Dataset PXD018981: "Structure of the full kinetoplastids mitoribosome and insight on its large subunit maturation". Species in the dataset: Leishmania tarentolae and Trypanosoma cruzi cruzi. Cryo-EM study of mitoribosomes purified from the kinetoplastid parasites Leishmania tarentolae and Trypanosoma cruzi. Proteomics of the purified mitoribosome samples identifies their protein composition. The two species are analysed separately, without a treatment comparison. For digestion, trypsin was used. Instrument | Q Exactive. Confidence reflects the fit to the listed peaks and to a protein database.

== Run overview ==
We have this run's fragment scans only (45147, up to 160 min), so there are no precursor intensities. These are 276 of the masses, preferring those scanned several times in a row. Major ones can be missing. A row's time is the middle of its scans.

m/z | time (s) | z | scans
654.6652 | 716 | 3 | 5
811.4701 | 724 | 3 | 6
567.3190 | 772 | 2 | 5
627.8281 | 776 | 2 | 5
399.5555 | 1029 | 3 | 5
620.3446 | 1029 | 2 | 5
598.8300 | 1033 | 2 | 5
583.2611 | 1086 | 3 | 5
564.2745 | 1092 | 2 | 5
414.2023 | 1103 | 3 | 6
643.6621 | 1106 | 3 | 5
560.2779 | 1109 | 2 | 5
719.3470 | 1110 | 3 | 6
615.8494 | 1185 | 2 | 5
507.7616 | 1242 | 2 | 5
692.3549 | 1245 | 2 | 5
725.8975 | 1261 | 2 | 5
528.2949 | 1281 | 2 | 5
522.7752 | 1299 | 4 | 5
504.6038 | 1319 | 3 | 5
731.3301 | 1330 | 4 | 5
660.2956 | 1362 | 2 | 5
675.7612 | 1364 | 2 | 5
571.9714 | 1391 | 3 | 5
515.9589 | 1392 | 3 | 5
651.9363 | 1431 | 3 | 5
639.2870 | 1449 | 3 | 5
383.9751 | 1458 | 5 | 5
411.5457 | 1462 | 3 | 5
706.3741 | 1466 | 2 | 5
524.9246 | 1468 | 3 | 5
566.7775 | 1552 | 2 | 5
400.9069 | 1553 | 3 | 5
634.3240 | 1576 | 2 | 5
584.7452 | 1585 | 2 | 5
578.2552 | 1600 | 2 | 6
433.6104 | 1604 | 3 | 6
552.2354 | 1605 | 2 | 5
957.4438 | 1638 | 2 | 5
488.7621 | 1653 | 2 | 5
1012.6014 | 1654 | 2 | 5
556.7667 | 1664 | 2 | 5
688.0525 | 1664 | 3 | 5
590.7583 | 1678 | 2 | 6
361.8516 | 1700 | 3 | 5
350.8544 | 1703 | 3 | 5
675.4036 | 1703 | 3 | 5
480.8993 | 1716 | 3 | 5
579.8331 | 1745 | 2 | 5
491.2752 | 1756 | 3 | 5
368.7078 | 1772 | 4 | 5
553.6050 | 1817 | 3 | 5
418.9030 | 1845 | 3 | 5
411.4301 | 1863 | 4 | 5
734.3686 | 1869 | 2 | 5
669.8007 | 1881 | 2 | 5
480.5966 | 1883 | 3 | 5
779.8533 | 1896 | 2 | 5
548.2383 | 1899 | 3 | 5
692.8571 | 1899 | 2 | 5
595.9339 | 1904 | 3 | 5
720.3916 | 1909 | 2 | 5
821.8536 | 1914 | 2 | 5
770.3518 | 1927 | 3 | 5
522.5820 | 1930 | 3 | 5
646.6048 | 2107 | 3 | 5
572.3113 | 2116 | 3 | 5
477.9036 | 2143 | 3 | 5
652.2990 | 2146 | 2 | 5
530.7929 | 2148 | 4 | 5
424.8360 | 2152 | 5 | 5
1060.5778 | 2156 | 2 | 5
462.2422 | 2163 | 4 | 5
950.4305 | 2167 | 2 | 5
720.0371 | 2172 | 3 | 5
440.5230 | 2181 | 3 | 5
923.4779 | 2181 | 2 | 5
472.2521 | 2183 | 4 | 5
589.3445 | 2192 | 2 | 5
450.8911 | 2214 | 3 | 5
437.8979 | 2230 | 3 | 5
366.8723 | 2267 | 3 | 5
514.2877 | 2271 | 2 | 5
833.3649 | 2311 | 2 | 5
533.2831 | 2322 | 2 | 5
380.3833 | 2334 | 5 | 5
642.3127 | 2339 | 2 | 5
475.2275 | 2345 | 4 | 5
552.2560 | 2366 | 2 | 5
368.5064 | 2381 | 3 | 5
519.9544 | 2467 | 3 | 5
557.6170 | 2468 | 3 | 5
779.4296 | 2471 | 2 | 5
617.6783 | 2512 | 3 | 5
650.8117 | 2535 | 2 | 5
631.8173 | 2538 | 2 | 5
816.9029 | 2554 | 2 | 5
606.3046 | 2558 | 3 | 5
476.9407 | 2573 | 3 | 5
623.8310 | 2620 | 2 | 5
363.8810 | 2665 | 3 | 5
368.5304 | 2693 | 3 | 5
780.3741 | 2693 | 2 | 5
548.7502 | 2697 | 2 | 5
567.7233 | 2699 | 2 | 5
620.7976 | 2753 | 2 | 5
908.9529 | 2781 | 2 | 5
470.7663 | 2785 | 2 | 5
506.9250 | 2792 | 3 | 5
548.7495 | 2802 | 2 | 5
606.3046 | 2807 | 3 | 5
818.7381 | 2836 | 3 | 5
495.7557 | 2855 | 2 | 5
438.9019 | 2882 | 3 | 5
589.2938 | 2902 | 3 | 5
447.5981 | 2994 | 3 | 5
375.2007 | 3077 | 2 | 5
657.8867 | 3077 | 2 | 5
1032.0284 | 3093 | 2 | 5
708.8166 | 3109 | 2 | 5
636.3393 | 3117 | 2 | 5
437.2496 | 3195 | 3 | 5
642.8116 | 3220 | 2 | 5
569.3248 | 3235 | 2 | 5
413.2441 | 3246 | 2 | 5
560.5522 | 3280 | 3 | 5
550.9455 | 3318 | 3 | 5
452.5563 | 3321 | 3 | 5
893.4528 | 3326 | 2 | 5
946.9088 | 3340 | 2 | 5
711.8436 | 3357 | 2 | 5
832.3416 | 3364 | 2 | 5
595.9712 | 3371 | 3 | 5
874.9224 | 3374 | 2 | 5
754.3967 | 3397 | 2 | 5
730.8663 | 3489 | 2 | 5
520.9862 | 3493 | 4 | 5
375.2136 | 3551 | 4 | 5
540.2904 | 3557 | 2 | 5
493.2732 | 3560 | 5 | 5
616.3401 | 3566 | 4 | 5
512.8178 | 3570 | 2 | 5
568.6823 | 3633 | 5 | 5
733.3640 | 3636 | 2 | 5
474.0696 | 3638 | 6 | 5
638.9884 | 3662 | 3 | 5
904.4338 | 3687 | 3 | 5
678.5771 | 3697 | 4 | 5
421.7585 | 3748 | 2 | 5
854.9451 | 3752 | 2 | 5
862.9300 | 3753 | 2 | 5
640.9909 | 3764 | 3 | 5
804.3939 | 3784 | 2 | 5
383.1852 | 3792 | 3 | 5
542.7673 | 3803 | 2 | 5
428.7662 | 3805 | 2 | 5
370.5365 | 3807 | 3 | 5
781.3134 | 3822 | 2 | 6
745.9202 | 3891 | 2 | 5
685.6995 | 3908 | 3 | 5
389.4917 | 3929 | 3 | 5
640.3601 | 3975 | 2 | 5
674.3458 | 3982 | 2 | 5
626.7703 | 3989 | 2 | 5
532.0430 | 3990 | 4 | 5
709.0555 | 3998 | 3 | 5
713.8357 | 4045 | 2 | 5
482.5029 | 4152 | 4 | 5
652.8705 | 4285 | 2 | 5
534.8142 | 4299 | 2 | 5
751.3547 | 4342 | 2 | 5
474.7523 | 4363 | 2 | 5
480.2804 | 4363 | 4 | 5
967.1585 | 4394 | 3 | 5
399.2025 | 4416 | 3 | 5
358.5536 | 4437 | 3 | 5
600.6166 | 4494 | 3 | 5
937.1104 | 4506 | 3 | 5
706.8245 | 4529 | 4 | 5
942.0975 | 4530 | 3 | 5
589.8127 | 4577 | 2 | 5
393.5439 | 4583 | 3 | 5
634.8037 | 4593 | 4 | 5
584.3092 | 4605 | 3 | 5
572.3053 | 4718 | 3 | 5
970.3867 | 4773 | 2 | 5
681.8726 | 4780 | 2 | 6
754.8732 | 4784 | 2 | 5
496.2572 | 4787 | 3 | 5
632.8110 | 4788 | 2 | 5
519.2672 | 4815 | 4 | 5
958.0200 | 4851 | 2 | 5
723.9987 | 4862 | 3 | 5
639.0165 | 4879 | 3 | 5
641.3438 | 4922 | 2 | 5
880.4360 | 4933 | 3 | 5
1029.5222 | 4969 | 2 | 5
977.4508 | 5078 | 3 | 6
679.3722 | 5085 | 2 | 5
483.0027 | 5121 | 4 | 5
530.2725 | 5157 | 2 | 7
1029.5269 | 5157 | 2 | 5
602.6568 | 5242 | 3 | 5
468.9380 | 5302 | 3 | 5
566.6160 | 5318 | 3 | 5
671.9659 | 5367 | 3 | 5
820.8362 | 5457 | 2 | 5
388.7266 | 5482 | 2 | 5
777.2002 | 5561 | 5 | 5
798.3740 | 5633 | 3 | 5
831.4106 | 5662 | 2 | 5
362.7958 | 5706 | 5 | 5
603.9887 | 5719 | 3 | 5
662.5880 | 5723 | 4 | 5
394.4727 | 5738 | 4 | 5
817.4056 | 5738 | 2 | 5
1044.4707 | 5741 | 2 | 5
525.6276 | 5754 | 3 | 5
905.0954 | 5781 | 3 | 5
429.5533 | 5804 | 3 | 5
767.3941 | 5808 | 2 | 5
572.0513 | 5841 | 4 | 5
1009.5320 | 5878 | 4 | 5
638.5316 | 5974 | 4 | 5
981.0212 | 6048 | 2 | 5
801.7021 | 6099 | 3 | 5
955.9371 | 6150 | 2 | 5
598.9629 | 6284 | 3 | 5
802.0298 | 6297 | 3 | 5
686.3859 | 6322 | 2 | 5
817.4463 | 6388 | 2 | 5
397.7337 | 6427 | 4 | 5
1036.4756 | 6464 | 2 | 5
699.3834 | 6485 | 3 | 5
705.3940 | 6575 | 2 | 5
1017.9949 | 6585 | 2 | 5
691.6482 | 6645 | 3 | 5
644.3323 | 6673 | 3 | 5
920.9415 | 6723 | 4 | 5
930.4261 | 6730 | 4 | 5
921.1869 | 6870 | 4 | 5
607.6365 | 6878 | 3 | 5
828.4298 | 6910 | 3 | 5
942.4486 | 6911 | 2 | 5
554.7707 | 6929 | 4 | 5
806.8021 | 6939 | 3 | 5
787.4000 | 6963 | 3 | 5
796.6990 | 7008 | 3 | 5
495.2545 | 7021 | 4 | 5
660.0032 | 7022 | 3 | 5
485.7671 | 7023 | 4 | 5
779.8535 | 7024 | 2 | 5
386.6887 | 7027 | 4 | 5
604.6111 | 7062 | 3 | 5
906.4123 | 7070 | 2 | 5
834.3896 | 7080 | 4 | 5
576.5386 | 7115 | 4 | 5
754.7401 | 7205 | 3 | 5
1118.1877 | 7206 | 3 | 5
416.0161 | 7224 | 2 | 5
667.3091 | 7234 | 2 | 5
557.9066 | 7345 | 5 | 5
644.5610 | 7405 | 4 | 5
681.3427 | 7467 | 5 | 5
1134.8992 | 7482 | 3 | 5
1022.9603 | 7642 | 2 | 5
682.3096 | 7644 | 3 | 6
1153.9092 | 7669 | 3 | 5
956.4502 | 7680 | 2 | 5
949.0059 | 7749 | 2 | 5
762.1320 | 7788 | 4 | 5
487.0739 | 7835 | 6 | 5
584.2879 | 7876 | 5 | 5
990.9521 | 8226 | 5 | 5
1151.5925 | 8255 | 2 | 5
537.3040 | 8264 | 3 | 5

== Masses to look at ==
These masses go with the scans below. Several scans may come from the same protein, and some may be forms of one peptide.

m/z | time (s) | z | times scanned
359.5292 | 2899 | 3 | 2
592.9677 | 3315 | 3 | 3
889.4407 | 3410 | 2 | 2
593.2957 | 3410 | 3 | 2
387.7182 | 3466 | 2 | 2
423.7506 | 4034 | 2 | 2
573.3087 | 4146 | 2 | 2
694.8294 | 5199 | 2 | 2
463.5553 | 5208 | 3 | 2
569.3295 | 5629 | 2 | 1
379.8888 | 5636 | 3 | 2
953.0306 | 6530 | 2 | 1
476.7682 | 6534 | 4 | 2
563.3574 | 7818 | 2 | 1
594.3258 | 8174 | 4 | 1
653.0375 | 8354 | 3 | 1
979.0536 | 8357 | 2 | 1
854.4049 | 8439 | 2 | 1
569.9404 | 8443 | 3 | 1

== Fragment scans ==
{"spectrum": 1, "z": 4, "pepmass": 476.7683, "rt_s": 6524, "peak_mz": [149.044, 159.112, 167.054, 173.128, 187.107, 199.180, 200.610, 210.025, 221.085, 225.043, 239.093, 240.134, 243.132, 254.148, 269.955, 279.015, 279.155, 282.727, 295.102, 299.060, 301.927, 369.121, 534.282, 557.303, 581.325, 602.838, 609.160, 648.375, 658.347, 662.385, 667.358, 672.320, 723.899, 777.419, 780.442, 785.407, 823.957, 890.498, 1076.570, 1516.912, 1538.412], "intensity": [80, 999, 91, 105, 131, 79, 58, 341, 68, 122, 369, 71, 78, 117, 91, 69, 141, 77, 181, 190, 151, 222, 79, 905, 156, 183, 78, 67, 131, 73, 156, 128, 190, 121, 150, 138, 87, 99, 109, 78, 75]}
Likeliest peptide: SVASLIEKYKLDPSTPR - 99%
Peak identities:
159.112,a2+
187.107,b2+
240.134,b3-H2O+
243.132,internal IE
279.155,y5++
557.303,y5+
602.838,y10++
658.347,y11-H2O++
667.358,y11++
723.899,y12++
780.442,y13++
785.407,y7+
823.957,y14++
1076.570,y9+

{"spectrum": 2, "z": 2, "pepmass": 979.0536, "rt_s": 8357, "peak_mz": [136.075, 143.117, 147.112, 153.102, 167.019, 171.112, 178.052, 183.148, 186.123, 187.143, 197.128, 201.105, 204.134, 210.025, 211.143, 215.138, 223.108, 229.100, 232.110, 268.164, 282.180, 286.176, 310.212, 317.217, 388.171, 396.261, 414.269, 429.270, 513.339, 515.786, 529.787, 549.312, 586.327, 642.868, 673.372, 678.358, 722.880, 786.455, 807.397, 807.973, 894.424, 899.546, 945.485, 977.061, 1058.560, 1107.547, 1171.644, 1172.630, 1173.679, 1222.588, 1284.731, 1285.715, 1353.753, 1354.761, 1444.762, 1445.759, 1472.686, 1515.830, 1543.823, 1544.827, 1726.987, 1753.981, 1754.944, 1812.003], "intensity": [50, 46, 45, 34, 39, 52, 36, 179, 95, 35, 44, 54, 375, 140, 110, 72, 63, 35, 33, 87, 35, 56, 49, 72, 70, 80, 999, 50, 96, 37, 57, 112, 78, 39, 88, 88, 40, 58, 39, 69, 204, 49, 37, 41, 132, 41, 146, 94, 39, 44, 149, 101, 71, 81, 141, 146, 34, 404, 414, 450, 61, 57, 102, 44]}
Likeliest peptide: GLGDAFDRLLLLC(+57.02)VPLGK - 99%
Peak identities:
143.117,a2+
147.112,y1+
153.102,b2-H2O+
171.112,b2+
183.148,internal PL-CO
186.123,y2-H2O+
197.128,internal VP
204.134,y2+
211.143,internal PL
268.164,internal PLG
310.212,internal VPL
317.217,y3+
396.261,y4-H2O+
414.269,y4+
513.339,y5+
529.787,b10++
586.327,b11++
642.868,b12++
673.372,y6+
722.880,b13++
786.455,y7+
807.973,y14++
899.546,y8+
945.485,b9+
1058.560,b10+
1171.644,b11+
1284.731,b12+
1444.762,b13+
1445.759,b13+ 13C
1515.830,a14+
1543.823,b14+
1544.827,b14+ 13C
1753.981,b16+

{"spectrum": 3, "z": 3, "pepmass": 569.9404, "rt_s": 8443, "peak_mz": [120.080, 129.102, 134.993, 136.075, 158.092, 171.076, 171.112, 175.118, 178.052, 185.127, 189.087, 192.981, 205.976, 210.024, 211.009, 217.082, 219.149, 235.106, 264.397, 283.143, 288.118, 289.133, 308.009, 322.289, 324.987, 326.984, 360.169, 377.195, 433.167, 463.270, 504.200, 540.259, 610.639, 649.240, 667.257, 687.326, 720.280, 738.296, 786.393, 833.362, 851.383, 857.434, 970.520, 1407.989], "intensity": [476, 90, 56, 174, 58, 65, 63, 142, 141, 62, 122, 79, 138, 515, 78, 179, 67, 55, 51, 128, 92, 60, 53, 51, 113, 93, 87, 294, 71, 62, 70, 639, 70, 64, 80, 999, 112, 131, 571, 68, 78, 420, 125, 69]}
Likeliest peptide: TDSFSEALAVFYAMR - 99%
Peak identities:
120.080,F immonium
136.075,Y immonium
158.092,y1-NH3+
171.112,internal AV
175.118,y1+
185.127,internal AL
189.087,a2+
217.082,b2+
235.106,internal SF
288.118,internal SEA
289.133,y2-NH3+
360.169,y3-NH3+
377.195,y3+
433.167,b4-H2O+
540.259,y4+
649.240,b6-H2O+
667.257,b6+
687.326,y5+
720.280,b7-H2O+
738.296,b7+
786.393,y6+
833.362,b8-H2O+
851.383,b8+
857.434,y7+
970.520,y8+

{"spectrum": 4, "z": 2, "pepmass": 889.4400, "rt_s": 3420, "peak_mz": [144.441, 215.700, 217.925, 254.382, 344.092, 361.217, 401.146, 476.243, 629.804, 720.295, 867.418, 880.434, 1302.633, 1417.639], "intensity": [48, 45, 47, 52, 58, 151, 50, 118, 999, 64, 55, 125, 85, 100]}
Likeliest peptide: YKLDPSTPREN(+0.98)DVSR - 60%
Peak identities:
361.217,y3+
476.243,y4+
629.804,y11++
880.434,p-H2O++
1302.633,b11+
1417.639,b12+

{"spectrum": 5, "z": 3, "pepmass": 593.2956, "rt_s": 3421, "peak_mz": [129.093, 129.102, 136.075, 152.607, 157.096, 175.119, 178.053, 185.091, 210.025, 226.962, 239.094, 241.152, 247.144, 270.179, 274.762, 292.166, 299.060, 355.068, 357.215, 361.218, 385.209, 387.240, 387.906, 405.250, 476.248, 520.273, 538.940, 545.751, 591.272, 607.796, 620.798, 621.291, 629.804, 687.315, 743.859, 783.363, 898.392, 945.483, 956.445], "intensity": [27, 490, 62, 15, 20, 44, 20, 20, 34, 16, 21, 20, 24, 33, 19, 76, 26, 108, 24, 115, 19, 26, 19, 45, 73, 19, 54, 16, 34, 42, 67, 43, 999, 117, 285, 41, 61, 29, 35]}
Likeliest peptide: YKLDPSTPREN(+0.98)DVSR - 98%
Peak identities:
136.075,Y immonium
157.096,internal PS-CO
175.119,y1+
185.091,internal PS
292.166,b2+
357.215,internal KLD
361.218,y3+
387.240,b3-H2O+
405.250,b3+
476.248,y4+
520.273,b4+
538.940,y14+++
591.272,y5+
620.798,y11-H2O++
621.291,y11-NH3++
629.804,y11++
687.315,y12++
743.859,y13++
956.445,y8-NH3+

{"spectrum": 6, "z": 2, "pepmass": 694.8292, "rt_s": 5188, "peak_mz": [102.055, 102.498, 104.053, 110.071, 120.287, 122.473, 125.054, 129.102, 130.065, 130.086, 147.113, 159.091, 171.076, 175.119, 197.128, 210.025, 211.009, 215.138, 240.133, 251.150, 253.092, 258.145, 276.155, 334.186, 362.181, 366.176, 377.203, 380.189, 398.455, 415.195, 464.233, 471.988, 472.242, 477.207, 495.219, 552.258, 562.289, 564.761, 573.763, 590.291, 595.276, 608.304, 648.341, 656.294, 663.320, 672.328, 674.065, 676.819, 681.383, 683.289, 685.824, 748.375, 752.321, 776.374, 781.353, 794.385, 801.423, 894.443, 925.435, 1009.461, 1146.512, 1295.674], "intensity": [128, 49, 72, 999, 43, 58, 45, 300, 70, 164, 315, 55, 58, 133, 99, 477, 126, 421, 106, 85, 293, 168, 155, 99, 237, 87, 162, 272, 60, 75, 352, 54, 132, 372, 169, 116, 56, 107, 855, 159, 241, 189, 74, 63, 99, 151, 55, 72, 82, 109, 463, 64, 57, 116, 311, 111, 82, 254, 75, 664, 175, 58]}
Likeliest peptide: EIHDLWMSTEK - 99%
Peak identities:
102.055,a1+
104.053,M immonium
110.071,H immonium
129.102,y1-H2O+
130.086,y1-NH3+
147.113,y1+
159.091,W immonium
215.138,a2+
251.150,internal IH
253.092,internal HD
258.145,y2-H2O+
276.155,y2+
362.181,b3-H2O+
366.176,internal IHD
377.203,y3+
380.189,b3+
415.195,internal DLW
464.233,y4+
477.207,b4-H2O+
495.219,b4+
552.258,internal HDLW
564.761,y9-H2O++
573.763,y9++
590.291,b5-H2O+
595.276,y5+
608.304,b5+
685.824,p-H2O++
776.374,b6-H2O+
781.353,y6+
794.385,b6+
894.443,y7+
925.435,b7+
1009.461,y8+
1146.512,y9+

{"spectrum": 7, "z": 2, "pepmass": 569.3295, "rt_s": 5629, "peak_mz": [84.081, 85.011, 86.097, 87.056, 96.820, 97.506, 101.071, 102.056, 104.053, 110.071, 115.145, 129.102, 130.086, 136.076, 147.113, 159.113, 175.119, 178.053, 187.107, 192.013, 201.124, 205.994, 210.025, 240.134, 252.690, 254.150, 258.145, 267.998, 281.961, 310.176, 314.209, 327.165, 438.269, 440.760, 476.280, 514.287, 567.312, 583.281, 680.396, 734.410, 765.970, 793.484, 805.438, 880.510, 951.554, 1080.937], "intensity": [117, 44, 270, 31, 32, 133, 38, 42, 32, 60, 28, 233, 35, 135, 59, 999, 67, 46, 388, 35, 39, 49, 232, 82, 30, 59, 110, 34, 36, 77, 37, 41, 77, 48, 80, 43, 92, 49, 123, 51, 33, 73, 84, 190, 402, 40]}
Relative to scan 1, this peptide measures about 766.40 Da lighter. The peaks in common include scan 1's b2+. Shifted by that mass, divided by the ion's charge: that scan's y9+ to 310.176 (y2+ here), y14++ to 440.760 (y7++ here).
Likeliest peptide: SVASLIEKYK - 99%
Peak identities:
84.081,K-NH3 immonium
86.097,L/I immonium
102.056,E immonium
129.102,y1-H2O+
130.086,y1-NH3+
136.076,Y immonium
147.113,y1+
159.113,a2+
187.107,b2+
201.124,internal SL
240.134,b3-H2O+
258.145,b3+
310.176,y2+
314.209,internal SLI
327.165,b4-H2O+
438.269,y3+
440.760,y7++
476.280,y8++
567.312,y4+
680.396,y5+
793.484,y6+
880.510,y7+
951.554,y8+

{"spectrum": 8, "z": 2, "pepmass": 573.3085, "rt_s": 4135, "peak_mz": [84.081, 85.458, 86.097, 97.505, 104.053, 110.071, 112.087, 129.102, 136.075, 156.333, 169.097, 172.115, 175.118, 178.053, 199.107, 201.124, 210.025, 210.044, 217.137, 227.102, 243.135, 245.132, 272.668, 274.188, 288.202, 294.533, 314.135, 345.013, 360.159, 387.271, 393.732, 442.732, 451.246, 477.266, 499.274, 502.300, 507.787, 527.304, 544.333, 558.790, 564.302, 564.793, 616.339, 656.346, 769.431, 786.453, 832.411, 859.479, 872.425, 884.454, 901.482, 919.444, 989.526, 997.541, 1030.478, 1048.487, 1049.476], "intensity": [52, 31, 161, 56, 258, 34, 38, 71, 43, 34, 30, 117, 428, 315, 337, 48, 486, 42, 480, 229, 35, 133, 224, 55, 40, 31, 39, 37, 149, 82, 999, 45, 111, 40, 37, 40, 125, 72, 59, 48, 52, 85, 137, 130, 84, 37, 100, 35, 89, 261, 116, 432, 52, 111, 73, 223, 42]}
Likeliest peptide: MLDLENRVR - 99%
Peak identities:
86.097,L/I immonium
104.053,M immonium
112.087,R-NH3 immonium
175.118,y1+
217.137,a2+
243.135,internal LE
245.132,b2+
272.668,y4++
274.188,y2+
360.159,b3+
393.732,y6++
442.732,y7-NH3++
451.246,y7++
499.274,y8-NH3++
507.787,y8++
527.304,y4-NH3+
544.333,y4+
564.302,p-H2O++
564.793,p-NH3++
656.346,y5-NH3+
769.431,y6-NH3+
786.453,y6+
872.425,b7+
884.454,y7-NH3+
901.482,y7+
997.541,y8-NH3+

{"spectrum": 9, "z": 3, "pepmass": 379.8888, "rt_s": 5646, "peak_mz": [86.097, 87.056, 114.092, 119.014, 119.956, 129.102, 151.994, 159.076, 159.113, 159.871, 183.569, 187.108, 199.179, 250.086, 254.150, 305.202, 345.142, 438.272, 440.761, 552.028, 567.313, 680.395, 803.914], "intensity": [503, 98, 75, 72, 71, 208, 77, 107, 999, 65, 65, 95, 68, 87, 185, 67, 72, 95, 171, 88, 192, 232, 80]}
Same neutral mass as scan 7, at another charge and at about the same time. Shared peaks include that scan's b2+, y3+, y4+, y5+ and y7++.
Likeliest peptide: SVASLIEKYK - 99%
Peak identities:
86.097,L/I immonium
129.102,y1-H2O+
159.076,internal AS
159.113,a2+
187.108,b2+
438.272,y3+
440.761,y7++
567.313,y4+
680.395,y5+

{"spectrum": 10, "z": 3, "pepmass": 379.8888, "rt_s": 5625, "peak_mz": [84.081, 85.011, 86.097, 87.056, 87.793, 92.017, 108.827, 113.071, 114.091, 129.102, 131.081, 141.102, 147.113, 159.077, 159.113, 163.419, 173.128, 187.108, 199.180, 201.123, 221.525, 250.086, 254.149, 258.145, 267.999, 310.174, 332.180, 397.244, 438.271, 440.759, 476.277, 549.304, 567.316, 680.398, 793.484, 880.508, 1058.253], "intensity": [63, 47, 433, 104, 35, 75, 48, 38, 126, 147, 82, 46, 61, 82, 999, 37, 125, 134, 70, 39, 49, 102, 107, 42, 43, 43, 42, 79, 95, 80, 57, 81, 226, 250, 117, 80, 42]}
The same precursor as scan 9 and at about the same time. Shared peaks include that scan's b2+, y3+, y4+, y5+ and y7++.
Likeliest peptide: SVASLIEKYK - 99%
Peak identities:
84.081,K-NH3 immonium
86.097,L/I immonium
129.102,y1-H2O+
131.081,internal AS-CO
147.113,y1+
159.077,internal AS
159.113,a2+
173.128,internal SL-CO
187.108,b2+
201.123,internal SL
258.145,b3+
310.174,y2+
397.244,y6++
438.271,y3+
440.759,y7++
476.277,y8++
549.304,y4-H2O+
567.316,y4+
680.398,y5+
793.484,y6+
880.508,y7+

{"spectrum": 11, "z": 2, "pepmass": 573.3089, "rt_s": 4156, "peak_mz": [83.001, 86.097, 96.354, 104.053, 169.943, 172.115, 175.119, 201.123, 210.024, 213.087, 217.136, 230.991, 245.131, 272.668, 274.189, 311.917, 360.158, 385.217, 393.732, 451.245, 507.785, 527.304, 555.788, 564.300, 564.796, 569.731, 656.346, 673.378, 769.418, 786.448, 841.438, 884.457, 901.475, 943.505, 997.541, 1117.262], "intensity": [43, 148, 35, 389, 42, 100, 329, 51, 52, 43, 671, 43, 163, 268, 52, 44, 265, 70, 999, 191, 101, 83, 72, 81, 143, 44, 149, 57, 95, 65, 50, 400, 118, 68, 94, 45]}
Same precursor as scan 8 and at about the same time. Shared peaks include that scan's b3+, y1+, y2+, y4++, y6++, y7+, y7++ and y8++.
Likeliest peptide: MLDLENRVR - 99%
Peak identities:
86.097,L/I immonium
104.053,M immonium
175.119,y1+
217.136,a2+
245.131,b2+
272.668,y4++
274.189,y2+
360.158,b3+
385.217,y6-NH3++
393.732,y6++
451.245,y7++
507.785,y8++
527.304,y4-NH3+
564.300,p-H2O++
564.796,p-NH3++
656.346,y5-NH3+
673.378,y5+
884.457,y7-NH3+
901.475,y7+
997.541,y8-NH3+

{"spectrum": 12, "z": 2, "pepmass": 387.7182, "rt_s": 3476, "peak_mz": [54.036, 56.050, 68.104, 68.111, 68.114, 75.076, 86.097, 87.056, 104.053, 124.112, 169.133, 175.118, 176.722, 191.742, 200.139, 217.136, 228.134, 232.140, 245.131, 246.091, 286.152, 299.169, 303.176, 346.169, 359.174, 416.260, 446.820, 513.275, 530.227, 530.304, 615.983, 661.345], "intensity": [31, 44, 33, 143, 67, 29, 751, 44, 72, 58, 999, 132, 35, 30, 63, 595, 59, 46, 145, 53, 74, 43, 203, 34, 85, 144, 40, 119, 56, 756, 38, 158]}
Likeliest peptide: LMNLAGR - 99%
Peak identities:
86.097,L/I immonium
87.056,N immonium
104.053,M immonium
175.118,y1+
200.139,internal NL-CO
217.136,a2+
228.134,internal NL
232.140,y2+
245.131,b2+
246.091,internal MN
286.152,y3-NH3+
299.169,internal NLA
303.176,y3+
359.174,b3+
416.260,y4+
513.275,y5-NH3+
530.304,y5+
661.345,y6+

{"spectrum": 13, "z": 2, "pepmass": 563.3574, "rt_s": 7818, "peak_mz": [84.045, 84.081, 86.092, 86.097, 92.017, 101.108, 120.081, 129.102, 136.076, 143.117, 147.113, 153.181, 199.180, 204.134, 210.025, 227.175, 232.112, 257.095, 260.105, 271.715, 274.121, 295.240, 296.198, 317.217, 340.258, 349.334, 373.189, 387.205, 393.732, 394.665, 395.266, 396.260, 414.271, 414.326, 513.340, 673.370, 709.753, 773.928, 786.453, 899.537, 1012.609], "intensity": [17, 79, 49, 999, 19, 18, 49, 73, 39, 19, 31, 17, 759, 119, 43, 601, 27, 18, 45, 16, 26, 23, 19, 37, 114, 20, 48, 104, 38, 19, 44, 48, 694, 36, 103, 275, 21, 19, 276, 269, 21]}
Relative to scan 2, this peptide measures about 831.39 Da lighter. Recurring here: scan 2's y1+, y2+, y3+, y4+, y5+, y6+, y7+ and y8+. Moved by the same mass: that scan's b10+ to 227.175 (b2+ here), b11+ to 340.258 (b3+ here).
Likeliest peptide: LLLLC(+57.02)VPLGK - 99%
Peak identities:
84.081,K-NH3 immonium
86.097,L/I immonium
101.108,K immonium
129.102,y1-H2O+
147.113,y1+
199.180,a2+
204.134,y2+
227.175,b2+
232.112,internal C(+57.02)V-CO
260.105,internal C(+57.02)V
274.121,internal LC(+57.02)
317.217,y3+
340.258,b3+
373.189,internal LC(+57.02)V
387.205,internal LLC(+57.02)
393.732,y7++
396.260,y4-H2O+
414.271,y4+
513.340,y5+
673.370,y6+
786.453,y7+
899.537,y8+

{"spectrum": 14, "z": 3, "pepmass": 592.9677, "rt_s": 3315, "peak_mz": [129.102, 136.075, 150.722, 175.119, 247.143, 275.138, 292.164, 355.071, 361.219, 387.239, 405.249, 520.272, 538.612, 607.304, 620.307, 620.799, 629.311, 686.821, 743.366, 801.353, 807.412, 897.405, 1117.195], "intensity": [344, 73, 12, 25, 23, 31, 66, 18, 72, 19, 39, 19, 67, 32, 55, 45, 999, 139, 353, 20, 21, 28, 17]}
Relative to scan 5, the neutral mass is about 0.98 Da lighter. The peaks in common include scan 5's b2+, b3+, b4+, y1+ and y3+. Moved by the same mass, divided by the ion's charge: that scan's y11++ to 629.311, y12++ to 686.821, y13++ to 743.366, y14+++ to 538.612.
Likeliest peptide: YKLDPSTPRENDVSR - 90%
Peak identities:
136.075,Y immonium
175.119,y1+
275.138,b2-NH3+
292.164,b2+
361.219,y3+
387.239,b3-H2O+
405.249,b3+
520.272,b4+
538.612,y14+++
620.307,y11-H2O++
620.799,y11-NH3++
629.311,y11++
686.821,y12++
743.366,y13++
807.412,y14++

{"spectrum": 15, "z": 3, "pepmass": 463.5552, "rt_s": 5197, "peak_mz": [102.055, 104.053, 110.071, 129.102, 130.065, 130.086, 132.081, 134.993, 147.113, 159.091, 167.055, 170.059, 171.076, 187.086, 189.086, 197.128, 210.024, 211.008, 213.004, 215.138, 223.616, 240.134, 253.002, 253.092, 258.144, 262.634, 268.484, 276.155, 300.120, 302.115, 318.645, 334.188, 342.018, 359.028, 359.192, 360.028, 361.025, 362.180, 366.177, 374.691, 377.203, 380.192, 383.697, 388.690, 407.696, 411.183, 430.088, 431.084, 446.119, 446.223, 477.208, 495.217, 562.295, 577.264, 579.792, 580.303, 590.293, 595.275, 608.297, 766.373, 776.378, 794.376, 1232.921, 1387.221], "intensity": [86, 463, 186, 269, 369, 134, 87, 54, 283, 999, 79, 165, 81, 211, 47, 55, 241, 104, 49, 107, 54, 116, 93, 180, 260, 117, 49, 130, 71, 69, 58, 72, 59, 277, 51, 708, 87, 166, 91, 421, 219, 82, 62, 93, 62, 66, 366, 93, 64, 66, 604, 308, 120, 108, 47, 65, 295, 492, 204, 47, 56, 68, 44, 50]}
The same neutral mass as scan 6, in a different charge state and at about the same time. Shared peaks include that scan's b3+, b4+, b5+, b6+, y1+, y2+, y3+ and y5+.
Likeliest peptide: EIHDLWMSTEK - 99%
Peak identities:
102.055,a1+
104.053,M immonium
110.071,H immonium
129.102,y1-H2O+
130.086,y1-NH3+
147.113,y1+
159.091,W immonium
171.076,internal ST-H2O
189.086,internal ST
215.138,a2+
223.616,y4-H2O++
253.092,internal HD
258.144,y2-H2O+
276.155,y2+
359.192,y3-H2O+
362.180,b3-H2O+
366.177,internal IHD
377.203,y3+
380.192,b3+
388.690,b6-H2O++
446.223,y4-H2O+
477.208,b4-H2O+
495.217,b4+
577.264,y5-H2O+
580.303,a5+
590.293,b5-H2O+
595.275,y5+
608.297,b5+
776.378,b6-H2O+
794.376,b6+

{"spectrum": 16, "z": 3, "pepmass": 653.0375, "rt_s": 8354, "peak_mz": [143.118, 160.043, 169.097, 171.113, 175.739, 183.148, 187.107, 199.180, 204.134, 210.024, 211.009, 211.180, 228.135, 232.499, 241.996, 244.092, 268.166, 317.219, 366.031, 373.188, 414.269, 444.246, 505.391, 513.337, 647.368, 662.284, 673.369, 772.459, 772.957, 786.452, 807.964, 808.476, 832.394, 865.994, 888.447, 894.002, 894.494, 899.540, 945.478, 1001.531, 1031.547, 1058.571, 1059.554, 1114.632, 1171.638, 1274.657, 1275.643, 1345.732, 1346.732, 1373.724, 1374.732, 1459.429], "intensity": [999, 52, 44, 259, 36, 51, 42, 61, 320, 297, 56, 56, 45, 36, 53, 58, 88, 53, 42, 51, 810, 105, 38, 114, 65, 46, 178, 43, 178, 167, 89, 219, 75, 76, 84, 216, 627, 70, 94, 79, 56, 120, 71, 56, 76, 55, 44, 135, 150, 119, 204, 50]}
Same neutral mass as scan 2, in a different charge state and at about the same time. The peaks in common include that scan's y2+, y3+, y4+, y5+, y6+, y7+, y8+ and y14++.
Likeliest peptide: GLGDAFDRLLLLC(+57.02)VPLGK - 99%
Peak identities:
143.118,a2+
171.113,b2+
187.107,y2-NH3+
204.134,y2+
228.135,b3+
244.092,internal GDA
268.166,internal PLG
317.219,y3+
373.188,internal LC(+57.02)V
414.269,y4+
513.337,y5+
647.368,p-NH3+++
673.369,y6+
772.459,y13++
786.452,y7+
807.964,y14++
832.394,b8+
894.002,y16++
899.540,y8+
945.478,b9+
1058.571,b10+
1171.638,b11+

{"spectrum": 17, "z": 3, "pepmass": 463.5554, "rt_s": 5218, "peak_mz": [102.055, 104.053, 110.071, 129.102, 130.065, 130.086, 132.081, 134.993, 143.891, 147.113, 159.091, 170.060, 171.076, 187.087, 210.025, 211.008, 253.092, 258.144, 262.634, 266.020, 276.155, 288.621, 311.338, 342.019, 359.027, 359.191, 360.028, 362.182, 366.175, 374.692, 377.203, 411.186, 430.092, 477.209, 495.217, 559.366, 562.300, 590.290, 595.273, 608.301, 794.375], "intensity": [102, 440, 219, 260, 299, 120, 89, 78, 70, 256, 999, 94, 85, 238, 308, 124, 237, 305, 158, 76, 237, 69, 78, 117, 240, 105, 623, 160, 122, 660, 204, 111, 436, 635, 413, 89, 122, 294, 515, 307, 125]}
The same neutral mass as scan 6, in a different charge state. Recurring here: that scan's b4+, b5+, b6+, y1+, y2+, y3+ and y5+.
Likeliest peptide: EIHDLWMSTEK - 99%
Peak identities:
102.055,a1+
104.053,M immonium
110.071,H immonium
129.102,y1-H2O+
130.086,y1-NH3+
147.113,y1+
159.091,W immonium
253.092,internal HD
258.144,y2-H2O+
276.155,y2+
359.191,y3-H2O+
362.182,b3-H2O+
366.175,internal IHD
377.203,y3+
477.209,b4-H2O+
495.217,b4+
590.290,b5-H2O+
595.273,y5+
608.301,b5+
794.375,b6+

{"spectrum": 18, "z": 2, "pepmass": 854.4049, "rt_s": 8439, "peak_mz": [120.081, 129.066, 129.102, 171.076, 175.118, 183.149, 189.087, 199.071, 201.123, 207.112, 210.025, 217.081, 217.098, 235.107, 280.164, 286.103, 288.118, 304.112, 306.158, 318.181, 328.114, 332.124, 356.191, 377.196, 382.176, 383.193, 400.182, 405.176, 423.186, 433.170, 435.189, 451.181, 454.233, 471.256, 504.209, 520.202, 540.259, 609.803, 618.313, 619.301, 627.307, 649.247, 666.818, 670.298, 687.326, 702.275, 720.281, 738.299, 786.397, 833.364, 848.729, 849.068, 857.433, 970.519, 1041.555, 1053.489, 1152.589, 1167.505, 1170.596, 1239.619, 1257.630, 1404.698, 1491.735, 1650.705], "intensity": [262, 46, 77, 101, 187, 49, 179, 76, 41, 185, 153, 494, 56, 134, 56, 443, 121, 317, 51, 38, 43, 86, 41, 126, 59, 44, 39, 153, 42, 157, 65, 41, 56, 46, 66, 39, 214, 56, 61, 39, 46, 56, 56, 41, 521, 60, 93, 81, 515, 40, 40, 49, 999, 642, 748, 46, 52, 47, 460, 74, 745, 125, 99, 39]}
The same neutral mass as scan 3, at another charge and at about the same time. Shared peaks include that scan's b7+, y1+, y3+, y4+, y5+, y6+, y7+ and y8+.
Likeliest peptide: TDSFSEALAVFYAMR - 99%
Peak identities:
120.081,F immonium
175.118,y1+
189.087,a2+
199.071,b2-H2O+
207.112,internal SF-CO
217.081,b2+
217.098,internal SF-H2O
235.107,internal SF
286.103,b3-H2O+
288.118,internal SEA
304.112,b3+
306.158,y2+
318.181,internal AVF
377.196,y3+
382.176,internal FYA
423.186,a4+
433.170,b4-H2O+
435.189,internal FSEA
451.181,b4+
520.202,b5-H2O+
540.259,y4+
649.247,b6-H2O+
670.298,y5-NH3+
687.326,y5+
720.281,b7-H2O+
738.299,b7+
786.397,y6+
833.364,b8-H2O+
857.433,y7+
970.519,y8+
1041.555,y9+
1152.589,y10-H2O+
1170.596,y10+
1239.619,y11-H2O+
1257.630,y11+
1404.698,y12+
1491.735,y13+

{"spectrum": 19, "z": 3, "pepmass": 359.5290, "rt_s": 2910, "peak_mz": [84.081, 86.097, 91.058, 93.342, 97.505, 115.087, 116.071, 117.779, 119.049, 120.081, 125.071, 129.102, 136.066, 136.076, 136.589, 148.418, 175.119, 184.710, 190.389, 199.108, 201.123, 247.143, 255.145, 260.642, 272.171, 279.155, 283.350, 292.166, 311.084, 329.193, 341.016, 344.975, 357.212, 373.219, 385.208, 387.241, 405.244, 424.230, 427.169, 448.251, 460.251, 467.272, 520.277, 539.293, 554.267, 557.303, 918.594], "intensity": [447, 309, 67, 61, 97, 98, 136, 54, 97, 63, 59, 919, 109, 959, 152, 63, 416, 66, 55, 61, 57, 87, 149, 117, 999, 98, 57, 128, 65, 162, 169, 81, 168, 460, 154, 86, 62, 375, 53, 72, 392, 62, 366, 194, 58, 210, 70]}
Relative to scan 14, the neutral mass is about 700.32 Da lighter. The peaks in common include that scan's b2+, b4+ and y1+. Shifted by that mass, divided by the ion's charge: scan 14's y11++ to 279.155 (y5++ here).
Likeliest peptide: YKLDPSTPR - 98%
Peak identities:
84.081,K-NH3 immonium
86.097,L/I immonium
136.076,Y immonium
136.589,y2++
175.119,y1+
199.108,internal TP
255.145,y2-NH3+
260.642,b4++
272.171,y2+
279.155,y5++
292.166,b2+
357.212,internal KLD
373.219,y3+
387.241,b3-H2O+
448.251,y8-H2O++
460.251,y4+
520.277,b4+
539.293,y5-H2O+
557.303,y5+

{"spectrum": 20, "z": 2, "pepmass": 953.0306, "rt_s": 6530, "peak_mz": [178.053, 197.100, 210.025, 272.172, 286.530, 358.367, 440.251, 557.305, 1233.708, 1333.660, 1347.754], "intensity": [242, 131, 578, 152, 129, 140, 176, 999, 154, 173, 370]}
Likeliest peptide: SVASLIEKYKLDPSTPR with an M+1 precursor - 60%
Peak identities:
272.172,y2+
440.251,b5-H2O+
557.305,y5+
1347.754,b12+

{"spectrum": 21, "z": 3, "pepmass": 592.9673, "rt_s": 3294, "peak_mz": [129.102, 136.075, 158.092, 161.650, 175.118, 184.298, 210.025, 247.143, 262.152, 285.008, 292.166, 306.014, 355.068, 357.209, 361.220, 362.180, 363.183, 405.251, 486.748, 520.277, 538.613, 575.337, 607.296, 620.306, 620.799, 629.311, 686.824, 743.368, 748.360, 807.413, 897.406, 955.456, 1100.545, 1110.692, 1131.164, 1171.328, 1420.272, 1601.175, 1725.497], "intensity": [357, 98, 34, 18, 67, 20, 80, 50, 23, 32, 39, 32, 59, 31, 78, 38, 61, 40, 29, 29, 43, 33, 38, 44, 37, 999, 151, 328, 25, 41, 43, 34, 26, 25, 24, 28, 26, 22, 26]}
The same precursor as scan 14 and at about the same time. The peaks in common include that scan's b4+, y1+, y3+, y11++, y12++, y13++, y14++ and y14+++.
Likeliest peptide: YKLDPSTPRENDVSR - 99%
Peak identities:
136.075,Y immonium
158.092,y1-NH3+
175.118,y1+
262.152,y2+
292.166,b2+
361.220,y3+
405.251,b3+
486.748,y8++
520.277,b4+
538.613,y14+++
620.306,y11-H2O++
620.799,y11-NH3++
629.311,y11++
686.824,y12++
743.368,y13++
807.413,y14++
955.456,y8-NH3+

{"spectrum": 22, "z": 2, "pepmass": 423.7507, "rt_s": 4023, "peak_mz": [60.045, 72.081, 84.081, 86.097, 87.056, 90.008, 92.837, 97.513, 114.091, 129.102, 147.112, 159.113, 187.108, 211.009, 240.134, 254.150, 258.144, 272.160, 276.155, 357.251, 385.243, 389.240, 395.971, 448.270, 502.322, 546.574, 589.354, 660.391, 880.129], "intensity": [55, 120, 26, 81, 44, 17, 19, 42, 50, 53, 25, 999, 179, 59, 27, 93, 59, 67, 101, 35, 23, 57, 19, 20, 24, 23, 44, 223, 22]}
Against scan 7, this peptide measures about 291.16 Da lighter. Recurring here: scan 7's b2+, b3+ and y1+. Shifted by that mass: that scan's y4+ to 276.155 (y2+ here), y5+ to 389.240 (y3+ here), y6+ to 502.322 (y4+ here), y7+ to 589.354 (y5+ here), y8+ to 660.391 (y6+ here).
Likeliest peptide: SVASLIEK - 99%
Peak identities:
60.045,a1+
72.081,V immonium
84.081,K-NH3 immonium
86.097,L/I immonium
129.102,y1-H2O+
147.112,y1+
159.113,a2+
187.108,b2+
240.134,b3-H2O+
254.150,internal ASL-H2O
258.144,b3+
272.160,internal ASL
276.155,y2+
385.243,internal ASLI
389.240,y3+
502.322,y4+
589.354,y5+
660.391,y6+

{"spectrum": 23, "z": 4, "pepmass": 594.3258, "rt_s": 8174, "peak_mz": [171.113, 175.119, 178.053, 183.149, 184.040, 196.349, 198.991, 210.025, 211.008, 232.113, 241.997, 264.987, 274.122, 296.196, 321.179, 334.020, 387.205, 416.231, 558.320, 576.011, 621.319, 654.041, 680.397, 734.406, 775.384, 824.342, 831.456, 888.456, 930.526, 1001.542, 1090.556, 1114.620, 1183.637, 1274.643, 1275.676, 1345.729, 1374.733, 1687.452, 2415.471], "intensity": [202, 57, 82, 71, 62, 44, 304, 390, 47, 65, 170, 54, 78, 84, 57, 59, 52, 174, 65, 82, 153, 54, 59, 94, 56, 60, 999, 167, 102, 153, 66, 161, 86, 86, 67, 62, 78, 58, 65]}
Against scan 2, the neutral mass is about 417.18 Da heavier. Shared peaks include that scan's b2+. Shifted by that mass: scan 2's y2+ to 621.319 (y6+ here), y3+ to 734.406 (y7+ here), y4+ to 831.456 (y8+ here), y5+ to 930.526 (y9+ here), y6+ to 1090.556 (y10+ here).
Likeliest peptide: GLGDAFDRLLLLC(+57.02)VPLGKDSSK - 90%
Peak identities:
171.113,b2+
321.179,y3+
387.205,internal LLC(+57.02)
416.231,y8++
621.319,y6+
734.406,y7+
831.456,y8+
930.526,y9+
1090.556,y10+

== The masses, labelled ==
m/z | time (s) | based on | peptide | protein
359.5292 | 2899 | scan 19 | YKLDPSTPR | Uncharacterized protein (A0A7J6XUY3)
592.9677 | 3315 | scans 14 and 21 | YKLDPSTPRENDVSR | Uncharacterized protein (A0A7J6XUY3)
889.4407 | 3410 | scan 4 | YKLDPSTPREN(+0.98)DVSR (uncertain) | Uncharacterized protein (A0A7J6XUY3), if the peptide is right
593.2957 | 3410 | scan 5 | YKLDPSTPREN(+0.98)DVSR | Uncharacterized protein (A0A7J6XUY3)
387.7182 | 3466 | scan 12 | LMNLAGR | Uncharacterized protein (A0A7J6XUY3)
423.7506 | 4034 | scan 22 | SVASLIEK | Uncharacterized protein (A0A7J6XUY3)
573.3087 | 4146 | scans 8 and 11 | MLDLENRVR | Uncharacterized protein (A0A7J6XUY3)
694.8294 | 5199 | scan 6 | EIHDLWMSTEK | Uncharacterized protein (A0A7J6XUY3)
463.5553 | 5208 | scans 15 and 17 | EIHDLWMSTEK | Uncharacterized protein (A0A7J6XUY3)
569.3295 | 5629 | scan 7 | SVASLIEKYK | Uncharacterized protein (A0A7J6XUY3)
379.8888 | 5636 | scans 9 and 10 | SVASLIEKYK | Uncharacterized protein (A0A7J6XUY3)
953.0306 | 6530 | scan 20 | SVASLIEKYKLDPSTPR with an M+1 precursor (uncertain) | Uncharacterized protein (A0A7J6XUY3), if the peptide is right
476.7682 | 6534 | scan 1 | SVASLIEKYKLDPSTPR | Uncharacterized protein (A0A7J6XUY3)
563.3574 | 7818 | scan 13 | LLLLC(+57.02)VPLGK | Uncharacterized protein (A0A7J6XUY3)
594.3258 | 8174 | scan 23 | GLGDAFDRLLLLC(+57.02)VPLGKDSSK | Uncharacterized protein (A0A7J6XUY3)
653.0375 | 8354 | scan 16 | GLGDAFDRLLLLC(+57.02)VPLGK | Uncharacterized protein (A0A7J6XUY3)
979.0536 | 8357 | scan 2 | GLGDAFDRLLLLC(+57.02)VPLGK | Uncharacterized protein (A0A7J6XUY3)
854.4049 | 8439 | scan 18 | TDSFSEALAVFYAMR | Uncharacterized protein (A0A7J6XUY3)
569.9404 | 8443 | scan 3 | TDSFSEALAVFYAMR | Uncharacterized protein (A0A7J6XUY3)

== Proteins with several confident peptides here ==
- Scans 1, 2, 3, 5, 6, 7, 8, 9, 10, 11, 12, 13, 14, 15, 16, 17, 18, 19, 21, 22 and 23: 12 peptides of Uncharacterized protein (ECC02_009156, A0A7J6XUY3, Trypanosoma cruzi). These scans cover residues 63-127, 135-141 and 158-172 of its 277 residues. Scans 4 and 20 may belong here too.